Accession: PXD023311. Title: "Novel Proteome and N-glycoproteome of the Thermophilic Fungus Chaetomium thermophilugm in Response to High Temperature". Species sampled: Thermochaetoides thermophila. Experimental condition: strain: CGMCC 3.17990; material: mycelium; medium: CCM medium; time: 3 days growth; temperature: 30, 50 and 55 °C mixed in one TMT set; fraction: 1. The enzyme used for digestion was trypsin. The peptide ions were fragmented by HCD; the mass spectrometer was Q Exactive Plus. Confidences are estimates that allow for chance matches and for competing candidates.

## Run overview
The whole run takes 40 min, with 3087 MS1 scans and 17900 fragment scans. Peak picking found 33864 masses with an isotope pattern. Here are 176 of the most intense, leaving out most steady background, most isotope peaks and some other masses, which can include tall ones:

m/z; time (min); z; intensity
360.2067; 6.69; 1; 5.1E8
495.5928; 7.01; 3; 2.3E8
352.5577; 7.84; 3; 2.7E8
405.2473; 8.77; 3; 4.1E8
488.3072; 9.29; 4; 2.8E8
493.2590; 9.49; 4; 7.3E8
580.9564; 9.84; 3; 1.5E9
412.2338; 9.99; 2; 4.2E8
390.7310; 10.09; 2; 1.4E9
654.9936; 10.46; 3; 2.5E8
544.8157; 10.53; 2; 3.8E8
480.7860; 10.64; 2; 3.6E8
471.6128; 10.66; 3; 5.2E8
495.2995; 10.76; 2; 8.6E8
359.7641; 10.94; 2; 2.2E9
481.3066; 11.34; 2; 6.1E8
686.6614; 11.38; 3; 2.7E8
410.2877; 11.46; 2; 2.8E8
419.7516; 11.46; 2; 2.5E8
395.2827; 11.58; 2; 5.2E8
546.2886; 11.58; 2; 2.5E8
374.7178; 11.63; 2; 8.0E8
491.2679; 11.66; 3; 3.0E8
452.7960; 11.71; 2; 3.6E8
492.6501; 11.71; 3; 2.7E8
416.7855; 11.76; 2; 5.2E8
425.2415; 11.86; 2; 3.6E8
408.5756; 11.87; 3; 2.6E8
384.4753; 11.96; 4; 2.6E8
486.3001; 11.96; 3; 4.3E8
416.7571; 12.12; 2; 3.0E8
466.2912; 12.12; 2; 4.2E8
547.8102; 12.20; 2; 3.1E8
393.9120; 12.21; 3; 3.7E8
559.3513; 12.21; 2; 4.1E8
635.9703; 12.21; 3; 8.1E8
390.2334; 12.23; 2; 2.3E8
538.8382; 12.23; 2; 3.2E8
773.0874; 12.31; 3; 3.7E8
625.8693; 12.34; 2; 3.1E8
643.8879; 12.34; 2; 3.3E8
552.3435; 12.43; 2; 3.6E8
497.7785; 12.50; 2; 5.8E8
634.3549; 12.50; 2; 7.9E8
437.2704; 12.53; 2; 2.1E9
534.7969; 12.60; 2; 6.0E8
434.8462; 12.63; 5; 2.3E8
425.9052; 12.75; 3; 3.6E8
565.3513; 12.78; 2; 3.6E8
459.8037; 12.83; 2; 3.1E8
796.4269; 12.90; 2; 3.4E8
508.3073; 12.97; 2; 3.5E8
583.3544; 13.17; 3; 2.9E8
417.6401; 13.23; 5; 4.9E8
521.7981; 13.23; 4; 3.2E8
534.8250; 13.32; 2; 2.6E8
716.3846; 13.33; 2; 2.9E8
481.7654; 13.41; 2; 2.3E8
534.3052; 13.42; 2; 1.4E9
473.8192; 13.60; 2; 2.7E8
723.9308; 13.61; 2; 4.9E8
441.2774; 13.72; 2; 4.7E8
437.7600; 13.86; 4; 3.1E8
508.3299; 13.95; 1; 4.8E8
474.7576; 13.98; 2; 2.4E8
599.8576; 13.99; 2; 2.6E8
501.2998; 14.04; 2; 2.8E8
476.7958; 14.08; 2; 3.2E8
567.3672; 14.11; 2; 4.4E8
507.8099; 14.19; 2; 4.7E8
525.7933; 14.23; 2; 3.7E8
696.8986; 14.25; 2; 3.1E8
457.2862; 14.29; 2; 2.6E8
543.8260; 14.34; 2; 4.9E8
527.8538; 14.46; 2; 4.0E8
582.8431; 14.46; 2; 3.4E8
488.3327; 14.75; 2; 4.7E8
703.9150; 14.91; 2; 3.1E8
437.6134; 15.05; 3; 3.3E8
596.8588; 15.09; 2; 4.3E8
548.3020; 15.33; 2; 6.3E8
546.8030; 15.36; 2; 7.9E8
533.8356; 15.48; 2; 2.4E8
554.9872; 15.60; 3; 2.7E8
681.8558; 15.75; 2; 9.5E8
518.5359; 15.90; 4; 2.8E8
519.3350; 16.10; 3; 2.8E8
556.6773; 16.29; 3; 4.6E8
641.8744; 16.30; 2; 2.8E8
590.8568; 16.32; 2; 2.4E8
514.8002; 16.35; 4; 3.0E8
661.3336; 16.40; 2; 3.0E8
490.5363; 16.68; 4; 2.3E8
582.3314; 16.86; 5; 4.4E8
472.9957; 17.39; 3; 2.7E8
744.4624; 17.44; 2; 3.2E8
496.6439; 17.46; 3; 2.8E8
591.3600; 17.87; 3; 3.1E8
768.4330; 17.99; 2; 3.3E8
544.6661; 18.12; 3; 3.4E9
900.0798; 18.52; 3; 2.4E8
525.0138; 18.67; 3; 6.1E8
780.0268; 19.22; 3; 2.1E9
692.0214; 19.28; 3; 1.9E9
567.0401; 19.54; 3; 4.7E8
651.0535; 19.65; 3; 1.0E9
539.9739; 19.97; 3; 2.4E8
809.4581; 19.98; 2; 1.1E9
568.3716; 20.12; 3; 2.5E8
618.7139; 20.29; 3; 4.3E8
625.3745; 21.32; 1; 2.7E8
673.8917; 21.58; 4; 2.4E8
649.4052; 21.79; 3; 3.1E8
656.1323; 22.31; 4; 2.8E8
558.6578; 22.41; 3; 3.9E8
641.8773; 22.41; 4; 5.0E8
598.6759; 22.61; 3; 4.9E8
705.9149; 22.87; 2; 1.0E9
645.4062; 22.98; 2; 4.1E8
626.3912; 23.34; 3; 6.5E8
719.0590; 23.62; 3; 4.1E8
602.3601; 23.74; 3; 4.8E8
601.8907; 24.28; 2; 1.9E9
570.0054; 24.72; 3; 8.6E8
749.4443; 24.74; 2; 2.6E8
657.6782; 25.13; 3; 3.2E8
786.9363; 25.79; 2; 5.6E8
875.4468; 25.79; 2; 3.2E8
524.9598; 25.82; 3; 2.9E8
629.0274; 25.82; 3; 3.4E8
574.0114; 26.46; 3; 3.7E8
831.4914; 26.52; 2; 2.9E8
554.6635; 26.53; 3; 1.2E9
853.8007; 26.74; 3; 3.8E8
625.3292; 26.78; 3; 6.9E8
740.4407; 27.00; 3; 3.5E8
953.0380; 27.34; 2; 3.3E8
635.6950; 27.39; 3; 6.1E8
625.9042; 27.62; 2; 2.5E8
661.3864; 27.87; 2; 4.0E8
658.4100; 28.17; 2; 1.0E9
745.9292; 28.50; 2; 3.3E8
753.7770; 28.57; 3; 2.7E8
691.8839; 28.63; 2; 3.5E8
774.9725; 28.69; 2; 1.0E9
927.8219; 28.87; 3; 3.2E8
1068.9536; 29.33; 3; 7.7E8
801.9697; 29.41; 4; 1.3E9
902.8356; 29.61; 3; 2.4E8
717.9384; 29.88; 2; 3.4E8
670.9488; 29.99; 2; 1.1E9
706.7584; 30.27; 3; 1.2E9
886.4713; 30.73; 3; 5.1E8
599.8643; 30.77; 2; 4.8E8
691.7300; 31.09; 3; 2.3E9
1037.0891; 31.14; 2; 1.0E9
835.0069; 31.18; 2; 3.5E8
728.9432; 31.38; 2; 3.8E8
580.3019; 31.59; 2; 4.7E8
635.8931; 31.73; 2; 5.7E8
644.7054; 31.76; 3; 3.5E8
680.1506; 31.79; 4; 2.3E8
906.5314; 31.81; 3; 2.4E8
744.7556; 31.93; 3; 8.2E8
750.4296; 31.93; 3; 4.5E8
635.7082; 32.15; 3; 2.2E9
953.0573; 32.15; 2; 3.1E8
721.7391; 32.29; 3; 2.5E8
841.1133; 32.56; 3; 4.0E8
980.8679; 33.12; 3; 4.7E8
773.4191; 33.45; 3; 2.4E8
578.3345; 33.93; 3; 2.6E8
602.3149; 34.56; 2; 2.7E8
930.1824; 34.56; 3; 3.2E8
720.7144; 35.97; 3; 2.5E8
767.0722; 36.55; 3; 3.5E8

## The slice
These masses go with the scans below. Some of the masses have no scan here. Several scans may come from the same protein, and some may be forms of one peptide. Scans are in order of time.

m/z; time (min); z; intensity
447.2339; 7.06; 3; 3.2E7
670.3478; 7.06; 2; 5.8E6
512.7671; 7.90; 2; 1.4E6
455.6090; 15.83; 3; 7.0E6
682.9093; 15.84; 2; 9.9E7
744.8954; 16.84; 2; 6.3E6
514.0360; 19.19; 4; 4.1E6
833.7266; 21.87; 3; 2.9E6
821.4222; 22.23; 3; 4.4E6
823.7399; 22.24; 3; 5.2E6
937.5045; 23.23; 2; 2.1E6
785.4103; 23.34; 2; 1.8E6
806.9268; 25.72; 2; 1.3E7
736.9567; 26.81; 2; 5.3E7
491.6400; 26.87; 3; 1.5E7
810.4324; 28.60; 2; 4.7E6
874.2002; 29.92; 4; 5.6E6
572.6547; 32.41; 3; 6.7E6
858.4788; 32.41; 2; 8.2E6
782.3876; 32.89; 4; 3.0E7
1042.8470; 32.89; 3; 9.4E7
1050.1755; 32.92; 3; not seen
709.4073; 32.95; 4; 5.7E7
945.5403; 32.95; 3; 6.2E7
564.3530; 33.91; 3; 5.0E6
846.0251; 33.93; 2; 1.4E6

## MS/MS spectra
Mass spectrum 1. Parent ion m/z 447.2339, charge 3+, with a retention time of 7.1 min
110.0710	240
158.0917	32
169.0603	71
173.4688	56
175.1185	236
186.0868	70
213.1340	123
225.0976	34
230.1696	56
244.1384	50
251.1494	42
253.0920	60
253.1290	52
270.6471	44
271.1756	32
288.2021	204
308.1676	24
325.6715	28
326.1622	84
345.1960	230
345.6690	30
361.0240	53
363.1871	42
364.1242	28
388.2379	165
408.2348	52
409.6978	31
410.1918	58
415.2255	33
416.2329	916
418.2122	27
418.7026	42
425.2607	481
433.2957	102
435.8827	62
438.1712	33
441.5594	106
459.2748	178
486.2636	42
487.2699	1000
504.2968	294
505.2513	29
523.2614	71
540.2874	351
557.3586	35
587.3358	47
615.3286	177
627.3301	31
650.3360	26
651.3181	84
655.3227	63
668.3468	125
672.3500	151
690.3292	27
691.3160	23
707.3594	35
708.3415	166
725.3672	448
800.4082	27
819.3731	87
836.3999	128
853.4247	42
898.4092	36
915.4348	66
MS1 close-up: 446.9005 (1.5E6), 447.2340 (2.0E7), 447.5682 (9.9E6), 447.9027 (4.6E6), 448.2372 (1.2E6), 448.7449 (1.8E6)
Match: [+229.1629]-DAAQGQDHLR, probability 99%
Ions assigned:
mz,ion
110.07,Imm-H
158.09,y1-NH3
175.12,y1
186.09,int QG
213.13,y3^2
225.10,int DH-CO
230.17,cleaved tag
251.15,int HL
253.09,int DH
270.65,y4^2
271.18,y2-NH3
288.20,y2
325.67,y5-H2O^2
326.16,y5-NH3^2
345.20,b1
363.19,y6^2
388.24,a2
408.23,y3-NH3
416.23,b2
418.21,y7-H2O^2
418.70,y7-NH3^2
425.26,y3
438.17,int GQDH
441.56,precursor-NH3^3
459.27,a3
487.27,b3
523.26,y4-NH3
540.29,y4
587.34,a4
615.33,b4
650.34,y5-H2O
651.32,y5-NH3
655.32,b5-NH3
668.35,y5
672.35,b5
707.36,y6-H2O
708.34,y6-NH3
725.37,y6
800.41,b6
836.40,y7-NH3
853.42,y7
898.41,b7-NH3
915.43,b7

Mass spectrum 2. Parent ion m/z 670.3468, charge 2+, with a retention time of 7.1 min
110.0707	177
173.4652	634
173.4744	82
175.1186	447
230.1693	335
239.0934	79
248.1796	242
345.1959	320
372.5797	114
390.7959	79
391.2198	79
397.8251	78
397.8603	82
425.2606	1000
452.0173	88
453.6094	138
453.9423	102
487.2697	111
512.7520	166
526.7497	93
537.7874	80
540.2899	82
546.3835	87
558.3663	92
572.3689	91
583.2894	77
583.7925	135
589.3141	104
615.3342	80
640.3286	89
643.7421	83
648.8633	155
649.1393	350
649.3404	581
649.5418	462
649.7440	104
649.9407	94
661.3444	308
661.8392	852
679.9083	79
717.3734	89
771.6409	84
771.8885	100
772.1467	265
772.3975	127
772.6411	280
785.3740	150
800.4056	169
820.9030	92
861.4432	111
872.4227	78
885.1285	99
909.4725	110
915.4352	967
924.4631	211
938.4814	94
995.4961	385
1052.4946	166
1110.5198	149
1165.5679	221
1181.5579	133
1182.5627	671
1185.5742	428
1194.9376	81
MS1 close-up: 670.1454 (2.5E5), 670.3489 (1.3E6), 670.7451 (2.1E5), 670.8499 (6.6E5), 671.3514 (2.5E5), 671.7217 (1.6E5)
Same neutral mass as scan 1, in a different charge state and at about the same time. Recurring here: scan 1's b1, b3, b4, b6, b7, y1, y3 and y4.
Match: [+229.1629]-DAAQGQDHLR, probability 99%
Ions assigned:
mz,ion
110.07,Imm-H
175.12,y1
230.17,cleaved tag
345.20,b1
425.26,y3
487.27,b3
526.75,b8^2
540.29,y4
583.29,b9^2
615.33,b4
661.34,precursor-H2O^2
661.84,precursor-NH3^2
800.41,b6
915.44,b7
924.46,y8
995.50,y9
1052.49,b8
1165.57,b9

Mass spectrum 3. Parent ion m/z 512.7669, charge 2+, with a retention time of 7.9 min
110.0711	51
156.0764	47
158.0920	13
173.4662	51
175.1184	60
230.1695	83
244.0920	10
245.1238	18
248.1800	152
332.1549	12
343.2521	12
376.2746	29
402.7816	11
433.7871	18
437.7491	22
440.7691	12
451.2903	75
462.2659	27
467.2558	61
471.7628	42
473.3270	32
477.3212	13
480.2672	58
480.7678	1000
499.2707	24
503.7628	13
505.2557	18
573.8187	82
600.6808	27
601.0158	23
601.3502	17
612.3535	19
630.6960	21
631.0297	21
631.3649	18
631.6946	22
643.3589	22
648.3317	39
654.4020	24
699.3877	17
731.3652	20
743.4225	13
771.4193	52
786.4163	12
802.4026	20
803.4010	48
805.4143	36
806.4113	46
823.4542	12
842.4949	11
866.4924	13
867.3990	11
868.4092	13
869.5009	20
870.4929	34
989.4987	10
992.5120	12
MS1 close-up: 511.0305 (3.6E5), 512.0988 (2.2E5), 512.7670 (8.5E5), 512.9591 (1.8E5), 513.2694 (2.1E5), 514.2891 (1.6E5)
Match: [+229.1629]-M[+15.9949]GELSSR, probability 90%
Ions assigned:
mz,ion
158.09,y1-NH3
175.12,y1
230.17,cleaved tag
245.12,y2-NH3
332.15,y3-NH3
462.27,y4
480.77,precursor-CH4SO^2
499.27,b3-CH4SO
503.76,precursor-H2O^2
612.35,b4-CH4SO
648.33,y6
699.39,b5-CH4SO
786.42,b6-CH4SO

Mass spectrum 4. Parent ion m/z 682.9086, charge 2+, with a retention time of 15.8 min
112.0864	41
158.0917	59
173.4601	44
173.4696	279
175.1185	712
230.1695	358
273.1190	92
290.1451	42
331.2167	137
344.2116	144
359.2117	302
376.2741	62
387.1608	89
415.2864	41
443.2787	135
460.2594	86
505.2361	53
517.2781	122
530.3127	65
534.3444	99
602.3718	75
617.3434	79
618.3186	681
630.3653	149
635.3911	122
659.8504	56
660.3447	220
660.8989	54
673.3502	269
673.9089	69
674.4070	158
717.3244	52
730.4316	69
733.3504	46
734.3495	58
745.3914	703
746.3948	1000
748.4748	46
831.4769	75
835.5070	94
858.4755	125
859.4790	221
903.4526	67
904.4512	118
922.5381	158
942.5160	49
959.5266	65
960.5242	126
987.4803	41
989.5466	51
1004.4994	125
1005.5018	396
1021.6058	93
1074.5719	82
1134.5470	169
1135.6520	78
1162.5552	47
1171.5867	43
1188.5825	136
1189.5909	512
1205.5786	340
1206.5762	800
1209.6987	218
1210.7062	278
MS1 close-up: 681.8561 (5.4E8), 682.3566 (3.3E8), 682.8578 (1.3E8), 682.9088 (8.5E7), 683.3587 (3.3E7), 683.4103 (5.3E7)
Match: [+229.1629]-NVSSLTGTK[+229.1629], probability 90%
Ions assigned:
mz,ion
230.17,cleaved tag
344.21,b1
376.27,y1
415.29,a2
443.28,b2
530.31,b3
534.34,y3
617.34,b4
635.39,y4
673.91,precursor-H2O^2
730.43,b5
748.47,y5
831.48,b6
835.51,y6
922.54,y7
989.55,b8
1021.61,y8
Apparently also in the isolation window: [+229.1629]-ETGIDLTNDR [z=2] - y1 175.12, y2 290.15, b2 460.26, y4 505.24, b3 517.28, y5 618.32, b4 630.37, y6 733.35, b5 745.39, b6 858.48, y8 903.45, b7 959.53, y9 1004.50

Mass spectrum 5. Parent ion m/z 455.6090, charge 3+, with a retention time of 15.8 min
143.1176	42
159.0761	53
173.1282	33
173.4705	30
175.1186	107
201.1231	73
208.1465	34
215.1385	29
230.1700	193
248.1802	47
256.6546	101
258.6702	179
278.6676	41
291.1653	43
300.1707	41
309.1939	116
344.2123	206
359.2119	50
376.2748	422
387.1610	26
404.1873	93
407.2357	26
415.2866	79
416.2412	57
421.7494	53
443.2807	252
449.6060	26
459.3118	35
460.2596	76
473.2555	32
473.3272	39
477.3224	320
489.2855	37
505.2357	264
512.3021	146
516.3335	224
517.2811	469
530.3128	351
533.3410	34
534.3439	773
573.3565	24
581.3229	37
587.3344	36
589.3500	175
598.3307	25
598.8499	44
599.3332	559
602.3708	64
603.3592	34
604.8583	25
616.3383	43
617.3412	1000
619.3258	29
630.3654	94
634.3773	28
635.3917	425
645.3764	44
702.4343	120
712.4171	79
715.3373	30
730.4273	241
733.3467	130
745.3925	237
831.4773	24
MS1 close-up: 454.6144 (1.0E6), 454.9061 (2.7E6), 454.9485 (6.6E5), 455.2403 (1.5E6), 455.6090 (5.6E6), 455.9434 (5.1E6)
The same neutral mass as scan 4, in a different charge state and at about the same time. The peaks in common include that scan's b2, b3, b4, b5, b6, y1, y3 and y4.
Match: [+229.1629]-NVSSLTGTK[+229.1629], probability 99%
Ions assigned:
mz,ion
159.08,int TG
173.13,int SL-CO
201.12,int SL
215.14,int LT
230.17,cleaved tag
258.67,y3-H2O^2
309.19,y4-H2O^2
344.21,b1
376.27,y1
415.29,a2
443.28,b2
449.61,precursor-H2O^3
459.31,y2-H2O
477.32,y2
512.30,b3-H2O
516.33,y3-H2O
530.31,b3
534.34,y3
589.35,a4
599.33,b4-H2O
617.34,b4
635.39,y4
702.43,a5
712.42,b5-H2O
730.43,b5
831.48,b6
Apparently also in the isolation window: [+229.1629]-ETGIDLTNDR [z=3] - y1 175.12, y3 404.19, b2 460.26, y4 505.24, b3 517.28, b4 630.37, y6 733.35, b5 745.39

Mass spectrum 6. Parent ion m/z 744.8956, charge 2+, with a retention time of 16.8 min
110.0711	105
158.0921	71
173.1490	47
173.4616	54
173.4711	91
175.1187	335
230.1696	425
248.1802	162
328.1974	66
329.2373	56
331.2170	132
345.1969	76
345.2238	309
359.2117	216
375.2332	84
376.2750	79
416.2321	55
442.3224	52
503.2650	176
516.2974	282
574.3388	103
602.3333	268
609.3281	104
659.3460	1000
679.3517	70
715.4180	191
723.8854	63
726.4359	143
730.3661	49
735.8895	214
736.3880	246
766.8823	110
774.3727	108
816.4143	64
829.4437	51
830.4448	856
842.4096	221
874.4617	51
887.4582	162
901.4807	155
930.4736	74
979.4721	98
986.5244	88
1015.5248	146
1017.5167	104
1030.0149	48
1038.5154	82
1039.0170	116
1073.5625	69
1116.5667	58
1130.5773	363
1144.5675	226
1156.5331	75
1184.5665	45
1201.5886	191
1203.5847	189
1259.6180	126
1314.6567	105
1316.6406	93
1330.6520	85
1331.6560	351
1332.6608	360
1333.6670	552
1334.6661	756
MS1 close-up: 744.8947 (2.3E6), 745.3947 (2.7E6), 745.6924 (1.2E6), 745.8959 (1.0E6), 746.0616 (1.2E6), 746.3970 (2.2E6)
Match: [+229.1629]-EGSVLDANEGIR, probability 99%
Ions assigned:
mz,ion
158.09,y1-NH3
175.12,y1
230.17,cleaved tag
328.20,y3-NH3
331.22,a1
345.22,y3
359.21,b1
416.23,b2
503.27,b3
574.34,a4
602.33,b4
659.35,y6
715.42,b5
735.89,precursor-H2O^2
736.39,precursor-NH3^2
774.37,y7
830.44,b6
887.46,y8
901.48,b7
986.52,y9
1015.52,b8
1073.56,y10
1116.57,a9
1130.58,y11
1144.57,b9
1184.57,b10-NH3
1201.59,b10

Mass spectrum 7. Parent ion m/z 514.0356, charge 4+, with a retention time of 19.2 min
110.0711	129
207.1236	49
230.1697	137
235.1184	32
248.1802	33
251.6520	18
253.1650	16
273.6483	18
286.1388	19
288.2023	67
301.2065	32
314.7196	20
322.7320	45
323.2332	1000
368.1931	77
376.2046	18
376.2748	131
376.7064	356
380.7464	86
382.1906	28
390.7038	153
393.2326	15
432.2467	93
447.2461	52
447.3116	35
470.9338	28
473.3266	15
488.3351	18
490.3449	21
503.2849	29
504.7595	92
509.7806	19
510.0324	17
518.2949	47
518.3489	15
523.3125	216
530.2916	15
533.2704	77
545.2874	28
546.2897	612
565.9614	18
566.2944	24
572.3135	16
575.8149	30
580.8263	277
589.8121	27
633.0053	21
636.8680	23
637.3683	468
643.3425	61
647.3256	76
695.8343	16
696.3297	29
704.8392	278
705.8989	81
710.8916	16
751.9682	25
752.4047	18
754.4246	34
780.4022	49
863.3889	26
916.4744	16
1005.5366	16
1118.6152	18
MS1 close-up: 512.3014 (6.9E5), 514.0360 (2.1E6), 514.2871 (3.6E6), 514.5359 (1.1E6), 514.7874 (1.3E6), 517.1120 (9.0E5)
Match: [+229.1629]-AMNPHLDGLDDIRK[+229.1629], probability 99%
Ions assigned:
mz,ion
110.07,Imm-H
207.12,int PH-CO
230.17,cleaved tag
235.12,int PH
286.14,int LDG
301.21,b1
314.72,y3-NH3^2
323.23,y3^2
376.27,y1
380.75,y4^2
382.19,b5-NH3^2
390.70,b5^2
432.25,b2
447.25,b6^2
470.93,y10^3
503.28,y11^3
504.76,b7^2
509.78,precursor-NH3^4
510.03,precursor-NH3^4 13C
518.29,a3
523.31,y7^2
533.27,b8^2
546.29,b3
572.31,y8-NH3^2
580.83,y8^2
589.81,b9^2
637.37,y9^2
643.34,b4
647.33,b10^2
695.83,b11-H2O^2
696.33,b11-NH3^2
704.84,b11^2
705.90,y10^2
752.40,a5
754.42,y11^2
780.40,b5

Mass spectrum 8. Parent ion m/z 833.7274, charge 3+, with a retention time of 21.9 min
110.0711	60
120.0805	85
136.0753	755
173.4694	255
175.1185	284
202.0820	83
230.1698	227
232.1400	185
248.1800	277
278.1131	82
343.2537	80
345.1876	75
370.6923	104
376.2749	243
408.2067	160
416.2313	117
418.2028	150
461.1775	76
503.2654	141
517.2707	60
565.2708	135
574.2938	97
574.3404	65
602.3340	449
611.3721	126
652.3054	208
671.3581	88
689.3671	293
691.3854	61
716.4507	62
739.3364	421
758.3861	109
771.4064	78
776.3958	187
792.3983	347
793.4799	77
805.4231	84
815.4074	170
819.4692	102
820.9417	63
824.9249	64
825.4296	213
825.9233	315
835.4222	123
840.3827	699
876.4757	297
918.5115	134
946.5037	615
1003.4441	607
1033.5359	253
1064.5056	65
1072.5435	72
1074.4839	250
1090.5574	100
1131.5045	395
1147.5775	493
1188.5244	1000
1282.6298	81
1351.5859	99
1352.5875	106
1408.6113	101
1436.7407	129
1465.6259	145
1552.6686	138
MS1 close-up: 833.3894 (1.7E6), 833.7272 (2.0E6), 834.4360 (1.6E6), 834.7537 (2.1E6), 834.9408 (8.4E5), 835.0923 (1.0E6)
Match: [+229.1629]-ADSVSSGISGGYGGAYTSSFGADR picked at isotope +1, probability 99%
Ions assigned:
mz,ion
120.08,Imm-F
136.08,Imm-Y
175.12,y1
202.08,int SGG
230.17,cleaved tag
278.11,int GGY
416.23,b2
418.20,y4
503.27,b3
565.27,y5
574.34,a4
602.33,b4
652.31,y6
671.36,b5-H2O
689.37,b5
739.34,y7
758.39,b6-H2O
776.40,b6
815.41,b7-H2O
840.38,y8
918.51,a8
946.50,b8
1003.44,y9
1033.54,b9
1072.54,b10-H2O
1074.48,y10
1090.56,b10
1131.50,y11
1147.58,b11
1188.52,y12
1351.59,y13
1352.59,y13 13C
1408.61,y14
1465.63,y15
1552.67,y16

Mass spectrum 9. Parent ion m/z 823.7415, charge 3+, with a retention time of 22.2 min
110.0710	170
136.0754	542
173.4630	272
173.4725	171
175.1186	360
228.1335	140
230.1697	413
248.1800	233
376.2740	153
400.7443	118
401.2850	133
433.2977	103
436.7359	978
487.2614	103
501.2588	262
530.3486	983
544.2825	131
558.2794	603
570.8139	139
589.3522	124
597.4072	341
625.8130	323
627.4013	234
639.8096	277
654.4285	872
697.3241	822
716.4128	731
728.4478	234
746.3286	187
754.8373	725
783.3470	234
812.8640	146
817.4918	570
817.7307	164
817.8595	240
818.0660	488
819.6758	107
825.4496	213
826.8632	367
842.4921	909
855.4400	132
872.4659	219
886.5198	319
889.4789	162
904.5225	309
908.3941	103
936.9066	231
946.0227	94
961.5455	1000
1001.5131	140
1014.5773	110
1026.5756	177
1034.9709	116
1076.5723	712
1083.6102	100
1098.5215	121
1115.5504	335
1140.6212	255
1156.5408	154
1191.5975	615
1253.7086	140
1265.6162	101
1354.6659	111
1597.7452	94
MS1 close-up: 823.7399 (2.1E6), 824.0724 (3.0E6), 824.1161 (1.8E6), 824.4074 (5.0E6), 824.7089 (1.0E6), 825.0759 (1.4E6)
Match: [+229.1629]-RLEEDENYDDGSYGPVLLR, probability 99%
Ions assigned:
mz,ion
136.08,Imm-Y
175.12,y1
230.17,cleaved tag
401.29,y3
436.74,b5^2
501.26,b6^2
558.28,b7^2
597.41,y5
639.81,b8^2
654.43,y6
697.32,b9^2
746.33,b10-NH3^2
754.84,b10^2
783.35,b11^2
817.49,y7
817.73,precursor-H2O^3
817.86,b12-H2O^2
818.07,precursor-NH3^3
826.86,b12^2
855.44,b5-NH3
872.47,b5
886.52,y8-H2O
904.52,y8
908.39,b13^2
936.91,b14^2
961.55,y9
1001.51,b6
1034.97,b16^2
1076.57,y10
1098.52,b7-NH3
1115.55,b7
1191.60,y11
1354.67,y12
1597.75,y14

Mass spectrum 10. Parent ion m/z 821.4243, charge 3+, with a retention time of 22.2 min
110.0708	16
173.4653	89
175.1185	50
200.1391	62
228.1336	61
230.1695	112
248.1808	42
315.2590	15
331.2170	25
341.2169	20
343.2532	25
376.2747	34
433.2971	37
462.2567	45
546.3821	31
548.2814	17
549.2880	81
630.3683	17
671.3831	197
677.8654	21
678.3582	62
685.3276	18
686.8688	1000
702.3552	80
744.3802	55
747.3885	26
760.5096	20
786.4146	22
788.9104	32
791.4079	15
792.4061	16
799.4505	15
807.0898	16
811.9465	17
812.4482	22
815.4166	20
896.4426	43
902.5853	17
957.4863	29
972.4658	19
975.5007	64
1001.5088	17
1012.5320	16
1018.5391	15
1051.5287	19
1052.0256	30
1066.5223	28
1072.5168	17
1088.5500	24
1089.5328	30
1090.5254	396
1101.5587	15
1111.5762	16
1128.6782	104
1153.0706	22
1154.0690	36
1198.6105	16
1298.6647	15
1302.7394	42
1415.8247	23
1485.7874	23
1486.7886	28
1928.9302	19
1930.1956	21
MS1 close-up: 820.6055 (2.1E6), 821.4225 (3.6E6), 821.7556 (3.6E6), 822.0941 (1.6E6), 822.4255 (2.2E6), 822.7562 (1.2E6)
Match: [+229.1629]-TMSPTLDDPGLYRDPAAAVSR, probability 99%
Ions assigned:
mz,ion
175.12,y1
230.17,cleaved tag
331.22,b1
462.26,b2
548.28,int LYRD
549.29,b3
671.38,y7
677.87,y13-H2O^2
678.36,y13-NH3^2
686.87,y13^2
702.36,int PGLYRD
744.38,y14^2
747.39,b5
786.41,y8
815.42,precursor-H2O^3
896.44,b14^2
957.49,y18^2
975.50,b7
1051.53,b18^2
1052.03,b18^2 13C
1066.52,y20^2
1072.52,b8-H2O
1088.55,y10-NH3
1090.53,b8

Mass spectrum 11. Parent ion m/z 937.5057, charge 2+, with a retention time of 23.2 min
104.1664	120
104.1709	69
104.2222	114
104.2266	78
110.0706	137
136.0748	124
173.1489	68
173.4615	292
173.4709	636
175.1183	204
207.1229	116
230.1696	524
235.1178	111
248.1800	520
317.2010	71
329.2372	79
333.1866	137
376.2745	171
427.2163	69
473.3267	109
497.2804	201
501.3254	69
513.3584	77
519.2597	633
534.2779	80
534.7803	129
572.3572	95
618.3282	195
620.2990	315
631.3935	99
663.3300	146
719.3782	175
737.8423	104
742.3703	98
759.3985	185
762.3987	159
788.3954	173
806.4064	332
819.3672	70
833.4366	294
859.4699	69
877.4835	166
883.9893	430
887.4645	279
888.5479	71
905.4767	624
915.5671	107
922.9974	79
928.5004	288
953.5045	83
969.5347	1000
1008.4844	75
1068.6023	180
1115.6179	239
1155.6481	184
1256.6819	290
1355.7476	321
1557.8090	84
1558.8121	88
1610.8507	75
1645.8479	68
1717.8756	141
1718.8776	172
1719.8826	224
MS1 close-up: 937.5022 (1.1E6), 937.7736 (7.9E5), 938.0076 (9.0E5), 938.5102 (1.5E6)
Match: [+229.1629]-SSDVTSVPLPSLEASR, probability 99%
Ions assigned:
mz,ion
175.12,y1
230.17,cleaved tag
317.20,b1
333.19,y3
427.22,int PSLE
519.26,b3
618.33,b4
719.38,b5
742.37,y7-NH3
759.40,y7
788.40,b6-H2O
806.41,b6
877.48,a7
887.46,b7-H2O
905.48,b7
928.50,precursor-H2O^2
969.53,y9
1068.60,y10
1115.62,b9
1256.68,y12
1355.75,y13
1557.81,y15
1558.81,y15 13C

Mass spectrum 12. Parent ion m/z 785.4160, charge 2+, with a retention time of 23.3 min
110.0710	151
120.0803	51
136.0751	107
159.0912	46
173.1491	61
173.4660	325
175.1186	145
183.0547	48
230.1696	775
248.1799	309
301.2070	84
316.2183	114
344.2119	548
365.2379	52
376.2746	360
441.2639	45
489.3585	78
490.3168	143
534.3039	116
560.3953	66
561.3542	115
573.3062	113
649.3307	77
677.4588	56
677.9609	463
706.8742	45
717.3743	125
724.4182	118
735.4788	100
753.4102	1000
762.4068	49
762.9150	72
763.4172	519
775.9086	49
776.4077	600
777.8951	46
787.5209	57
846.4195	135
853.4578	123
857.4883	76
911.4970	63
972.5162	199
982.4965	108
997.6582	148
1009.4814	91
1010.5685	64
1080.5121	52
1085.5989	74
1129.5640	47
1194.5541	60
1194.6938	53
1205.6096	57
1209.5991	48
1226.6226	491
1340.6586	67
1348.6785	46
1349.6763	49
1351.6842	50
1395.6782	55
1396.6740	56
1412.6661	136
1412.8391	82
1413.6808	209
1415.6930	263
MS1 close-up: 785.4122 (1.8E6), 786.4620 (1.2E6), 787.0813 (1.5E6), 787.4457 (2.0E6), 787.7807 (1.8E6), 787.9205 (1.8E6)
Match: [+229.1629]-NPFEEYANK[+229.1629], probability 99%
Ions assigned:
mz,ion
120.08,Imm-F
136.08,Imm-Y
230.17,cleaved tag
316.22,a1
344.21,b1
376.27,y1
441.26,b2
490.32,y2
561.35,y3
717.37,b4
724.42,y4
776.41,precursor-H2O^2
846.42,b5
853.46,y5
982.50,y6
1009.48,b6
1080.51,b7
1129.56,y7
1194.55,b8
1209.60,y8-NH3
1226.62,y8

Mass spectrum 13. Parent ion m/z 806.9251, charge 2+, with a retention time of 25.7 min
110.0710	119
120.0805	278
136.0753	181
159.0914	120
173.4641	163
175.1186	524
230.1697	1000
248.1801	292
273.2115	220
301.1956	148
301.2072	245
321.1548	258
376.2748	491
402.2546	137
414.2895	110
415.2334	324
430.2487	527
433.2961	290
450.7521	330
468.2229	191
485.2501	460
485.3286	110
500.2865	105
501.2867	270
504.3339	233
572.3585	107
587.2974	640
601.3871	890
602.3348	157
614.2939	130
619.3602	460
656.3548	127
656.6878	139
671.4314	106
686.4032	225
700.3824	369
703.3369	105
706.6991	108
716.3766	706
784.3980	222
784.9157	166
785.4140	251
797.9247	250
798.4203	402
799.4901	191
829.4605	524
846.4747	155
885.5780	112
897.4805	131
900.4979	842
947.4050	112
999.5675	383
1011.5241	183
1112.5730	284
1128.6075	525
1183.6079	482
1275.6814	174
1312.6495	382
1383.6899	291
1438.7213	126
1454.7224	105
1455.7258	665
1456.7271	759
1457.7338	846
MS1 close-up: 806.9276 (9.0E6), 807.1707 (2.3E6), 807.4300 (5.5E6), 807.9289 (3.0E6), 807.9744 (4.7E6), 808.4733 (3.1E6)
Match: [+229.1629]-AEATNLAVEFYR, probability 99%
Ions assigned:
mz,ion
120.08,Imm-F
136.08,Imm-Y
175.12,y1
230.17,cleaved tag
273.21,a1
301.21,b1
321.15,y2-NH3
402.25,a2
430.25,b2
468.22,y3-NH3
485.25,y3
501.29,b3
602.33,b4
614.29,y4
716.38,b5
784.40,y6
797.92,precursor-H2O^2
798.42,precursor-NH3^2
829.46,b6
897.48,y7
900.50,b7
999.57,b8
1011.52,y8
1112.57,y9
1128.61,b9
1183.61,y10
1275.68,b10
1312.65,y11

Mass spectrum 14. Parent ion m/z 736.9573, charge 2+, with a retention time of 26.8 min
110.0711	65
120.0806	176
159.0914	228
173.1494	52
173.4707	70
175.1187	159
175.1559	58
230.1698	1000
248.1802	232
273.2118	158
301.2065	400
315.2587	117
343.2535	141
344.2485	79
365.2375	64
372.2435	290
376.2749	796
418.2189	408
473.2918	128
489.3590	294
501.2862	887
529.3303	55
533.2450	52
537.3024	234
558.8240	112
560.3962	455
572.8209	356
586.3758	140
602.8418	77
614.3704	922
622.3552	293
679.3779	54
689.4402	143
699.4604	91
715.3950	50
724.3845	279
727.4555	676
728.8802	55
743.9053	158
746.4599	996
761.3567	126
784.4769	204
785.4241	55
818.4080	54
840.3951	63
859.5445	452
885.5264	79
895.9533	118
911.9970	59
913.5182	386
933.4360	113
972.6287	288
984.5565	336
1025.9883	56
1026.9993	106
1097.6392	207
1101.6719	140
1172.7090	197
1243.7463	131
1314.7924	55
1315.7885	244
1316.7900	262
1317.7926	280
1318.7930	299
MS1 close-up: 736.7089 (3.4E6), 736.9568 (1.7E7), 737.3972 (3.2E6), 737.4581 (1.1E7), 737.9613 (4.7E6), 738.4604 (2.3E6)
Match: [+229.1629]-AAELIGEAIK[+229.1629], probability 99%
Ions assigned:
mz,ion
230.17,cleaved tag
273.21,a1
301.21,b1
344.25,a2
372.24,b2
376.27,y1
473.29,a3
489.36,y2
501.29,b3
560.40,y3
586.38,a4
614.37,b4
689.44,y4
699.46,a5
727.46,b5
746.46,y5
784.48,b6
859.54,y6
885.53,a7
913.52,b7
972.63,y7
984.56,b8
1097.64,b9
1101.67,y8
1172.71,y9

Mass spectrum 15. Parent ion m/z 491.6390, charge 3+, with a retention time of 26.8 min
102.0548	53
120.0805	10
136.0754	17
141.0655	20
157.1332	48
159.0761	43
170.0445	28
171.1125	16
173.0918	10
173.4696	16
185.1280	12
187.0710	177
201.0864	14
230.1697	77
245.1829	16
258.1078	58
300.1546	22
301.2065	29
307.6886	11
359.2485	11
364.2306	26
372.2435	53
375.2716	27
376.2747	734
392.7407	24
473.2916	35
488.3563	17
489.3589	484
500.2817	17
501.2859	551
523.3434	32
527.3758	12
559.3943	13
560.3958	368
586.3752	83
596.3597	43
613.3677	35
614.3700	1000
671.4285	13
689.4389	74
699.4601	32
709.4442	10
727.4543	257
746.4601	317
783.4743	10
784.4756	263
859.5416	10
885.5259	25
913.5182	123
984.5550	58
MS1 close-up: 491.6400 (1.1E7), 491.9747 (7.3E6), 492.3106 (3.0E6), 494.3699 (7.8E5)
The same neutral mass as scan 14, in a different charge state and at about the same time. Shared peaks include scan 14's b7, b8, y1, y2, y3, y4, y5 and y6.
Match: [+229.1629]-AAELIGEAIK[+229.1629], probability 99%
Ions assigned:
mz,ion
102.05,Imm-E
157.13,int AI-CO
159.08,int GE-CO
171.11,int IG
173.09,int AE-CO
185.13,int AI
187.07,int GE
201.09,int AE
230.17,cleaved tag
245.18,y2^2
258.11,int GEA
300.15,int IGE
301.21,b1
359.25,y1-NH3
372.24,b2
376.27,y1
473.29,a3
489.36,y2
501.29,b3
560.40,y3
586.38,a4
596.36,b4-H2O
614.37,b4
671.43,y4-H2O
689.44,y4
699.46,a5
709.44,b5-H2O
727.45,b5
746.46,y5
784.48,b6
859.54,y6
885.53,a7
913.52,b7
984.56,b8

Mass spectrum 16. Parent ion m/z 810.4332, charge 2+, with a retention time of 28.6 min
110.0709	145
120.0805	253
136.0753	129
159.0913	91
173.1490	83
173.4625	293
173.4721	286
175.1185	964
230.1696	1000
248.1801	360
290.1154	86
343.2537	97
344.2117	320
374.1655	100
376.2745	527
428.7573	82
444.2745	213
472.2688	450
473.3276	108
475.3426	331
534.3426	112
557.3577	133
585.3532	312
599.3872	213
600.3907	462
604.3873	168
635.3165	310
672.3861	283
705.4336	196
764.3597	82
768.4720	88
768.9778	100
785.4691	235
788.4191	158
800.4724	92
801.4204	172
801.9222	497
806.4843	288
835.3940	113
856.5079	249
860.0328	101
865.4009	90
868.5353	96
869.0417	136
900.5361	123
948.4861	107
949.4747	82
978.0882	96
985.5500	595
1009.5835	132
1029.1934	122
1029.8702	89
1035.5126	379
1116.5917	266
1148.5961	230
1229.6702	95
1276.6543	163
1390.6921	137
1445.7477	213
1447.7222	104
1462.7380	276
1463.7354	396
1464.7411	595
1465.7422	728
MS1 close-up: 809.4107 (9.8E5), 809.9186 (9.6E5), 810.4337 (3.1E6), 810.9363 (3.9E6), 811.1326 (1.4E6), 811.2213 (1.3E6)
Match: [+229.1629]-NQISLAEMITDR, probability 99%
Ions assigned:
mz,ion
175.12,y1
230.17,cleaved tag
344.21,b1
374.17,y3-NH3
444.27,a2
472.27,b2
557.36,a3
585.35,b3
635.32,y5
672.39,b4
764.36,y6
785.47,b5
801.42,precursor-H2O^2
801.92,precursor-NH3^2
835.39,y7
856.51,b6
948.49,y8
985.55,b7
1035.51,y9
1116.59,b8
1148.60,y10
1229.67,b9
1276.65,y11
1445.75,b11

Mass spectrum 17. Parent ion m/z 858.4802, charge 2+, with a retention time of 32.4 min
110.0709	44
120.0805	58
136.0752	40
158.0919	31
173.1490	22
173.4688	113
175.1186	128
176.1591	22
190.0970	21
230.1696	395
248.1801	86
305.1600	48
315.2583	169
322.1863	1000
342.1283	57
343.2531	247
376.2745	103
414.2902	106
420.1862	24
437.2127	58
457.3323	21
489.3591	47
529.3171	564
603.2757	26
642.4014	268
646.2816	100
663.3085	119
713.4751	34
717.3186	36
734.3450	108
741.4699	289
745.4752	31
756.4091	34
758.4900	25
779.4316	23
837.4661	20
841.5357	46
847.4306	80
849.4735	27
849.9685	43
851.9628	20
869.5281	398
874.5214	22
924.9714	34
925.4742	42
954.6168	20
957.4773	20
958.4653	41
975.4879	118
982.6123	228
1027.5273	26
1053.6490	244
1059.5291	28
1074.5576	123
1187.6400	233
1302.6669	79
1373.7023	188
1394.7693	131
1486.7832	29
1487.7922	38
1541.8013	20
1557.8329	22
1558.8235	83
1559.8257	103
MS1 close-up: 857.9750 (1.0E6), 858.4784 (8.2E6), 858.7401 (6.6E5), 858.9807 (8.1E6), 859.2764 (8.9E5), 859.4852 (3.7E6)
Match: [+229.1629]-IADLVQIAPEDFR, probability 99%
Ions assigned:
mz,ion
120.08,Imm-F
158.09,y1-NH3
175.12,y1
230.17,cleaved tag
305.16,y2-NH3
315.26,a1
322.19,y2
342.13,int PED
343.25,b1
414.29,b2
420.19,y3-NH3
437.21,y3
529.32,b3
642.40,b4
646.28,y5-NH3
663.31,y5
713.48,a5
717.32,y6-NH3
734.35,y6
741.47,b5
841.54,a6
847.43,y7
849.47,precursor-H2O^2
849.97,precursor-NH3^2
869.53,b6
954.62,a7
957.48,y8-H2O
958.47,y8-NH3
975.49,y8
982.61,b7
1053.65,b8
1074.56,y9
1187.64,y10
1302.67,y11
1373.70,y12
1394.77,b11

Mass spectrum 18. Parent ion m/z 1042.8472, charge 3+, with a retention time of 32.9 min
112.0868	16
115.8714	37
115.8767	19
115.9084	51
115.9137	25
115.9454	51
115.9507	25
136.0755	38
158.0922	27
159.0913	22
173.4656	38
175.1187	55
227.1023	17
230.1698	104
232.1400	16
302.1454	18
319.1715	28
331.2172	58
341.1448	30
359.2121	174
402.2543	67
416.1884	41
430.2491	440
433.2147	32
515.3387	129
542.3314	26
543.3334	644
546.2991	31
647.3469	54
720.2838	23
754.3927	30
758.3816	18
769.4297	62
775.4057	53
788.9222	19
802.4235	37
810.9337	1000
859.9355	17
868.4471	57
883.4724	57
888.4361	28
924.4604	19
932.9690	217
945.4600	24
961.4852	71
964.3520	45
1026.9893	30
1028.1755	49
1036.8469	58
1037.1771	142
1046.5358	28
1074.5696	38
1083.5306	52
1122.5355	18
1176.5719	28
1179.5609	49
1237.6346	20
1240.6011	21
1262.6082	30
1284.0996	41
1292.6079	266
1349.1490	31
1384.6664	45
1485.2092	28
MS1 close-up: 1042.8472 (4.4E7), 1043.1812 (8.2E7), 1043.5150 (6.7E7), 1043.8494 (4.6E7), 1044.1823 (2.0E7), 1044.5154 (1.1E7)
Match: [+229.1629]-EAIPENYTDEDIRNYLWQTLNSGR, probability 99%
Ions assigned:
mz,ion
112.09,Imm-R-NH3
136.08,Imm-Y
158.09,y1-NH3
159.09,Imm-W
175.12,y1
227.10,int PE
230.17,cleaved tag
232.14,y2
302.15,y3-NH3
319.17,y3
331.22,a1
341.14,int PEN
359.21,b1
402.25,a2
416.19,y4-NH3
430.25,b2
433.21,y4
515.34,a3
543.33,b3
546.30,y5
647.35,y6
720.28,int PENYTD
754.39,y12^2
758.38,y7-NH3
769.43,b5
775.41,y7
802.42,y13-NH3^2
810.93,y13^2
859.94,y14-NH3^2
868.45,y14^2
883.47,b6
888.44,b13^2
924.46,y15-NH3^2
932.97,y15^2
945.46,b14^2
961.49,y8
1026.99,b15^2
1036.85,precursor-H2O^3
1037.18,precursor-NH3^3
1046.54,b7
1074.57,y9
1083.53,b16^2
1122.54,y18^2
1176.57,b17^2
1179.56,y19^2
1237.63,y10
1240.60,b18^2
1262.61,b9
1284.10,y21-NH3^2
1292.61,y21^2
1349.15,y22^2
1384.67,y23^2

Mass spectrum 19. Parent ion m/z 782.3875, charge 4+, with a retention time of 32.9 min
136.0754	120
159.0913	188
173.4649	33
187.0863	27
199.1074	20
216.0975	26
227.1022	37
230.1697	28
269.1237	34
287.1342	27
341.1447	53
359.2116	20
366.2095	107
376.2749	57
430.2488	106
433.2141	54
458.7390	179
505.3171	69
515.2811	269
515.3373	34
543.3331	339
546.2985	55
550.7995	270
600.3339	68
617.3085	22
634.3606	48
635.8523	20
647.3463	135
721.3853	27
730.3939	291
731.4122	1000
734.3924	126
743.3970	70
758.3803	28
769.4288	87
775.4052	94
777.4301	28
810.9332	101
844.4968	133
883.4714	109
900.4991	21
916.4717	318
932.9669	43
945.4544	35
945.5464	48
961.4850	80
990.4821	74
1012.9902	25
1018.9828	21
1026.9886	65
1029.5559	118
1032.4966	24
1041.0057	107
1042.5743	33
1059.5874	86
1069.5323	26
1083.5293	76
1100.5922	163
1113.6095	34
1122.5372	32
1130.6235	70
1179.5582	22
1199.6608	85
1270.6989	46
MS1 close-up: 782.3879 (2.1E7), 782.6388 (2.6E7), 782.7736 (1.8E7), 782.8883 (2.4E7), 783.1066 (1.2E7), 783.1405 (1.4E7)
The same neutral mass as scan 18, at another charge and at about the same time. The peaks in common include scan 18's y5, y6, y7, y8, y13^2, y15^2, y18^2 and y19^2.
Match: [+229.1629]-EAIPENYTDEDIRNYLWQTLNSGR, probability 99%
Ions assigned:
mz,ion
136.08,Imm-Y
159.09,Imm-W
230.17,cleaved tag
341.14,int PEN
359.21,b1
430.25,b2
433.21,y4
515.34,a3
543.33,b3
546.30,y5
647.35,y6
758.38,y7-NH3
769.43,b5
775.41,y7
810.93,y13^2
883.47,b6
932.97,y15^2
945.45,b14^2
961.49,y8
990.48,y16^2
1026.99,b15^2
1032.50,y17-NH3^2
1041.01,y17^2
1083.53,b16^2
1122.54,y18^2
1179.56,y19^2

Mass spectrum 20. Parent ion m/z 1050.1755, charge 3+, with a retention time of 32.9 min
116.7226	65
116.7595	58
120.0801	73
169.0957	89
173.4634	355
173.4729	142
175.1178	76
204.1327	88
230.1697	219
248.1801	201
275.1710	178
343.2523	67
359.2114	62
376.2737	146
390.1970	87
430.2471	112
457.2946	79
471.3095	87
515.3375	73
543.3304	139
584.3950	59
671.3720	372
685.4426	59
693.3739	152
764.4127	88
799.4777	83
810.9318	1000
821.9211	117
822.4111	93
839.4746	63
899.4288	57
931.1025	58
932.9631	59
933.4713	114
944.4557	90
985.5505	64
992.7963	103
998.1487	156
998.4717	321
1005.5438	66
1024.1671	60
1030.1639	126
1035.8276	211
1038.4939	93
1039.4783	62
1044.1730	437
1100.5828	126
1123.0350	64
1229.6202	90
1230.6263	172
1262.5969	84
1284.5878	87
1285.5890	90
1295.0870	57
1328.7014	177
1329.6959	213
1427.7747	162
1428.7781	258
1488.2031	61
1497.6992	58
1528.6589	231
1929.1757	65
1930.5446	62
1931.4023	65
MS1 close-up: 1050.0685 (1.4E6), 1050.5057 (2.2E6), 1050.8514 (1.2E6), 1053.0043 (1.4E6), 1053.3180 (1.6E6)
Match: [+229.1629]-EAIPENYTDEDIRNYLWQTLNSGR with a sodium ion in place of a proton (+21.982 Da); the site is not settled, probability 40%; or something unlisted, probability 60%
Ions assigned:
mz,ion
175.12,y1
230.17,cleaved tag
359.21,b1
430.25,b2
515.34,a3
543.33,b3
810.93,y13^2
899.43,b13^2
932.96,y15^2
933.47,y15^2 13C
944.46,y8-NH3
1044.17,precursor-H2O^3
1284.59,b9
1285.59,b9 13C
1295.09,y21-NH3^2
1528.66,b11

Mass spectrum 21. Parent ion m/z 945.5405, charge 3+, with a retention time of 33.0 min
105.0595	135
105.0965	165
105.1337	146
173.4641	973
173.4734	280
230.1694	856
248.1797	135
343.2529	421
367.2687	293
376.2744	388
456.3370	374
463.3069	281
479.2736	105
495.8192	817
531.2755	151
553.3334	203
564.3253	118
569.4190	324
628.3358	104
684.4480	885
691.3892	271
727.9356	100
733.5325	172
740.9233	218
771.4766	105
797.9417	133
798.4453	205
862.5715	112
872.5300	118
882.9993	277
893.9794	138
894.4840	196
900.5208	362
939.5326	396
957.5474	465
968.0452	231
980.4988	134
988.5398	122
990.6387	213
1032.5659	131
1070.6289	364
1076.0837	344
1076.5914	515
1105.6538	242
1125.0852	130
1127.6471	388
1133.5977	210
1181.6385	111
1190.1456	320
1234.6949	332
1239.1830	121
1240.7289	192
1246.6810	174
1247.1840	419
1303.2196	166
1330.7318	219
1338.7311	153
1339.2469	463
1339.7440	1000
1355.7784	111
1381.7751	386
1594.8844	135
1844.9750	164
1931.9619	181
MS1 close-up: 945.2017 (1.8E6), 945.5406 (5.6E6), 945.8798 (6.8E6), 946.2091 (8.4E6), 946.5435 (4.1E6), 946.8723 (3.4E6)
Match: [+229.1629]-LLLDSEGLGLNVFEDQEK[+229.1629]K[+229.1629], probability 99%
Ions assigned:
mz,ion
230.17,cleaved tag
343.25,b1
367.27,y2^2
376.27,y1
456.34,b2
495.82,y4^2
553.33,y5^2
569.42,b3
684.45,b4
691.39,y7^2
733.53,y2
740.92,y8^2
771.48,b5
797.94,y9^2
798.45,y9^2 13C
862.57,y3
872.53,a6
883.00,y11^2
900.52,b6
939.53,y12^2
957.55,b7
968.05,y13^2
990.64,y4
1032.57,y14^2
1070.63,b8
1076.08,y15^2
1076.59,y15^2 13C
1105.65,y5
1125.09,y16-NH3^2
1127.65,b9
1133.60,y16^2
1181.64,y17-NH3^2
1190.15,y17^2
1234.69,y6
1240.73,b10
1246.68,y18^2
1247.18,y18^2 13C
1381.78,y7
1594.88,y9
1844.98,b15

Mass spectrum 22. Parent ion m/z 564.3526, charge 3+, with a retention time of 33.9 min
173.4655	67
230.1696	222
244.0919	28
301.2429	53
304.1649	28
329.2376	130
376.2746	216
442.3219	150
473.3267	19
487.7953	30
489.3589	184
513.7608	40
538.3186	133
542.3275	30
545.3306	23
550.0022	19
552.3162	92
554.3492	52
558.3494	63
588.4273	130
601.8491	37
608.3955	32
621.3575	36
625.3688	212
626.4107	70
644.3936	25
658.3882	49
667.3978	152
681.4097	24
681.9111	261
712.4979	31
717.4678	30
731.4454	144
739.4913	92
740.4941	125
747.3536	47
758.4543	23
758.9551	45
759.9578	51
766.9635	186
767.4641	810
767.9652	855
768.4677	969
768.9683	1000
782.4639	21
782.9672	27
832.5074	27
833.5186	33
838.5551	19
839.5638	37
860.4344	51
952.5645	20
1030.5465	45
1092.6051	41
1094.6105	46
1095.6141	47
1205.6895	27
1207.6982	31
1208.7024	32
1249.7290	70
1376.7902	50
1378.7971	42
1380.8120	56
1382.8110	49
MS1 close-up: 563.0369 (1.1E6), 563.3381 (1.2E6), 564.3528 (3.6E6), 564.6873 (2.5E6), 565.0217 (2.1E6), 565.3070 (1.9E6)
Match: [+229.1629]-VLPSIVNEVLK[+229.1629], carrying a sodium ion in place of a proton (+21.982 Da) at an undetermined site, probability 90%
Ions assigned:
mz,ion
230.17,cleaved tag
301.24,a1
329.24,b1
376.27,y1
442.32,b2
489.36,y2
558.35,precursor-H2O^3
588.43,y3
608.40,b4-H2O
625.37,y9^2
626.41,b4
681.91,y10^2
739.49,b5
838.56,b6
952.56,y6
1249.73,y9

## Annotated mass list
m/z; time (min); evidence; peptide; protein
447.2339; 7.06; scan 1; [+229.1629]-DAAQGQDHLR; Peroxidase (G0SBM7)
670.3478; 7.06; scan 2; [+229.1629]-DAAQGQDHLR; Peroxidase (G0SBM7)
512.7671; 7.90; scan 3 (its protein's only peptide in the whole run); [+229.1629]-M[+15.9949]GELSSR; Protein transport protein SEC22 (G0S7I4) (rests on one peptide)
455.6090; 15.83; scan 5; [+229.1629]-NVSSLTGTK[+229.1629]; Prohibitin (G0SCJ5)
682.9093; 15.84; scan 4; [+229.1629]-NVSSLTGTK[+229.1629]; Prohibitin (G0SCJ5)
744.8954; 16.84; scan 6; [+229.1629]-EGSVLDANEGIR; Citrate synthase (G0S0Q0)
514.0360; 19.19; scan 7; [+229.1629]-AMNPHLDGLDDIRK[+229.1629]; TOG domain-containing protein (G0S3A7)
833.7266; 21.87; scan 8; [+229.1629]-ADSVSSGISGGYGGAYTSSFGADR picked at isotope +1; TOG domain-containing protein (G0S3A7)
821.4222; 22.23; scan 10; [+229.1629]-TMSPTLDDPGLYRDPAAAVSR; TOG domain-containing protein (G0S3A7)
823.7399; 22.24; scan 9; [+229.1629]-RLEEDENYDDGSYGPVLLR; Peroxidase (G0SBM7)
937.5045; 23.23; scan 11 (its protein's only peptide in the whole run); [+229.1629]-SSDVTSVPLPSLEASR; RING zinc finger-like domain-containing protein (G0S0F0) (rests on one peptide)
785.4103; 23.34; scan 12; [+229.1629]-NPFEEYANK[+229.1629]; Prohibitin (G0SCJ5)
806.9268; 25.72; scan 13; [+229.1629]-AEATNLAVEFYR; TOG domain-containing protein (G0S3A7)
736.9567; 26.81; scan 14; [+229.1629]-AAELIGEAIK[+229.1629]; Prohibitin (G0SCJ5)
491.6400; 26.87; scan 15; [+229.1629]-AAELIGEAIK[+229.1629]; Prohibitin (G0SCJ5)
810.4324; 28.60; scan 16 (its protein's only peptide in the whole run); [+229.1629]-NQISLAEMITDR; Putative nucleosome assembly protein (G0S7G8) (rests on one peptide)
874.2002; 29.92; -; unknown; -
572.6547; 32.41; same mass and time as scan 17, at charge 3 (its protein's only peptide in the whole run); [+229.1629]-IADLVQIAPEDFR; DNA-directed RNA polymerase subunit (G0S089) (rests on one peptide)
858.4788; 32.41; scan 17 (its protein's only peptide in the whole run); [+229.1629]-IADLVQIAPEDFR; DNA-directed RNA polymerase subunit (G0S089) (rests on one peptide)
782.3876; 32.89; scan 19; [+229.1629]-EAIPENYTDEDIRNYLWQTLNSGR; Citrate synthase (G0S0Q0)
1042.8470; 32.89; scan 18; [+229.1629]-EAIPENYTDEDIRNYLWQTLNSGR; Citrate synthase (G0S0Q0)
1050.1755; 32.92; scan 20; [+229.1629]-EAIPENYTDEDIRNYLWQTLNSGR + a sodium ion in place of a proton (+21.982 Da) (site open) (only a guess); Citrate synthase (G0S0Q0), if the peptide is right
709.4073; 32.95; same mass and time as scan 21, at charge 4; [+229.1629]-LLLDSEGLGLNVFEDQEK[+229.1629]K[+229.1629]; Prohibitin (G0SCJ5)
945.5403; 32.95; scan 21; [+229.1629]-LLLDSEGLGLNVFEDQEK[+229.1629]K[+229.1629]; Prohibitin (G0SCJ5)
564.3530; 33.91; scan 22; [+229.1629]-VLPSIVNEVLK[+229.1629] and a sodium ion in place of a proton (+21.982 Da), position not fixed by the fragments; Prohibitin (G0SCJ5)
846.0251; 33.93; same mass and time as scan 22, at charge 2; [+229.1629]-VLPSIVNEVLK[+229.1629] with a sodium ion in place of a proton (+21.982 Da) (unlocalised); Prohibitin (G0SCJ5)

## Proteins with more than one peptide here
- Scans 1, 2 and 9: 2 peptides of Peroxidase (CTHT_0054130, G0SBM7, Chaetomium thermophilum). These scans cover residues 94-112 and 210-219 of its 355 residues.
- Scans 4, 5, 12, 14, 15, 21 and 22: 5 peptides of Prohibitin (CTHT_0057460, G0SCJ5, Chaetomium thermophilum). These scans cover residues 5-13, 107-115, 150-160, 252-261 and 290-308 of its 308 residues.
- Scans 6, 18 and 19: 2 peptides of Citrate synthase (CTHT_0010810, G0S0Q0, Chaetomium thermophilum). These scans cover residues 84-95 and 324-347 of its 473 residues. Scan 20 may belong here too.
- Scans 7, 8, 10 and 13: 4 peptides of TOG domain-containing protein (CTHT_0020330, G0S3A7, Chaetomium thermophilum). These scans cover residues 187-198, 479-492, 773-793 and 853-876 of its 929 residues.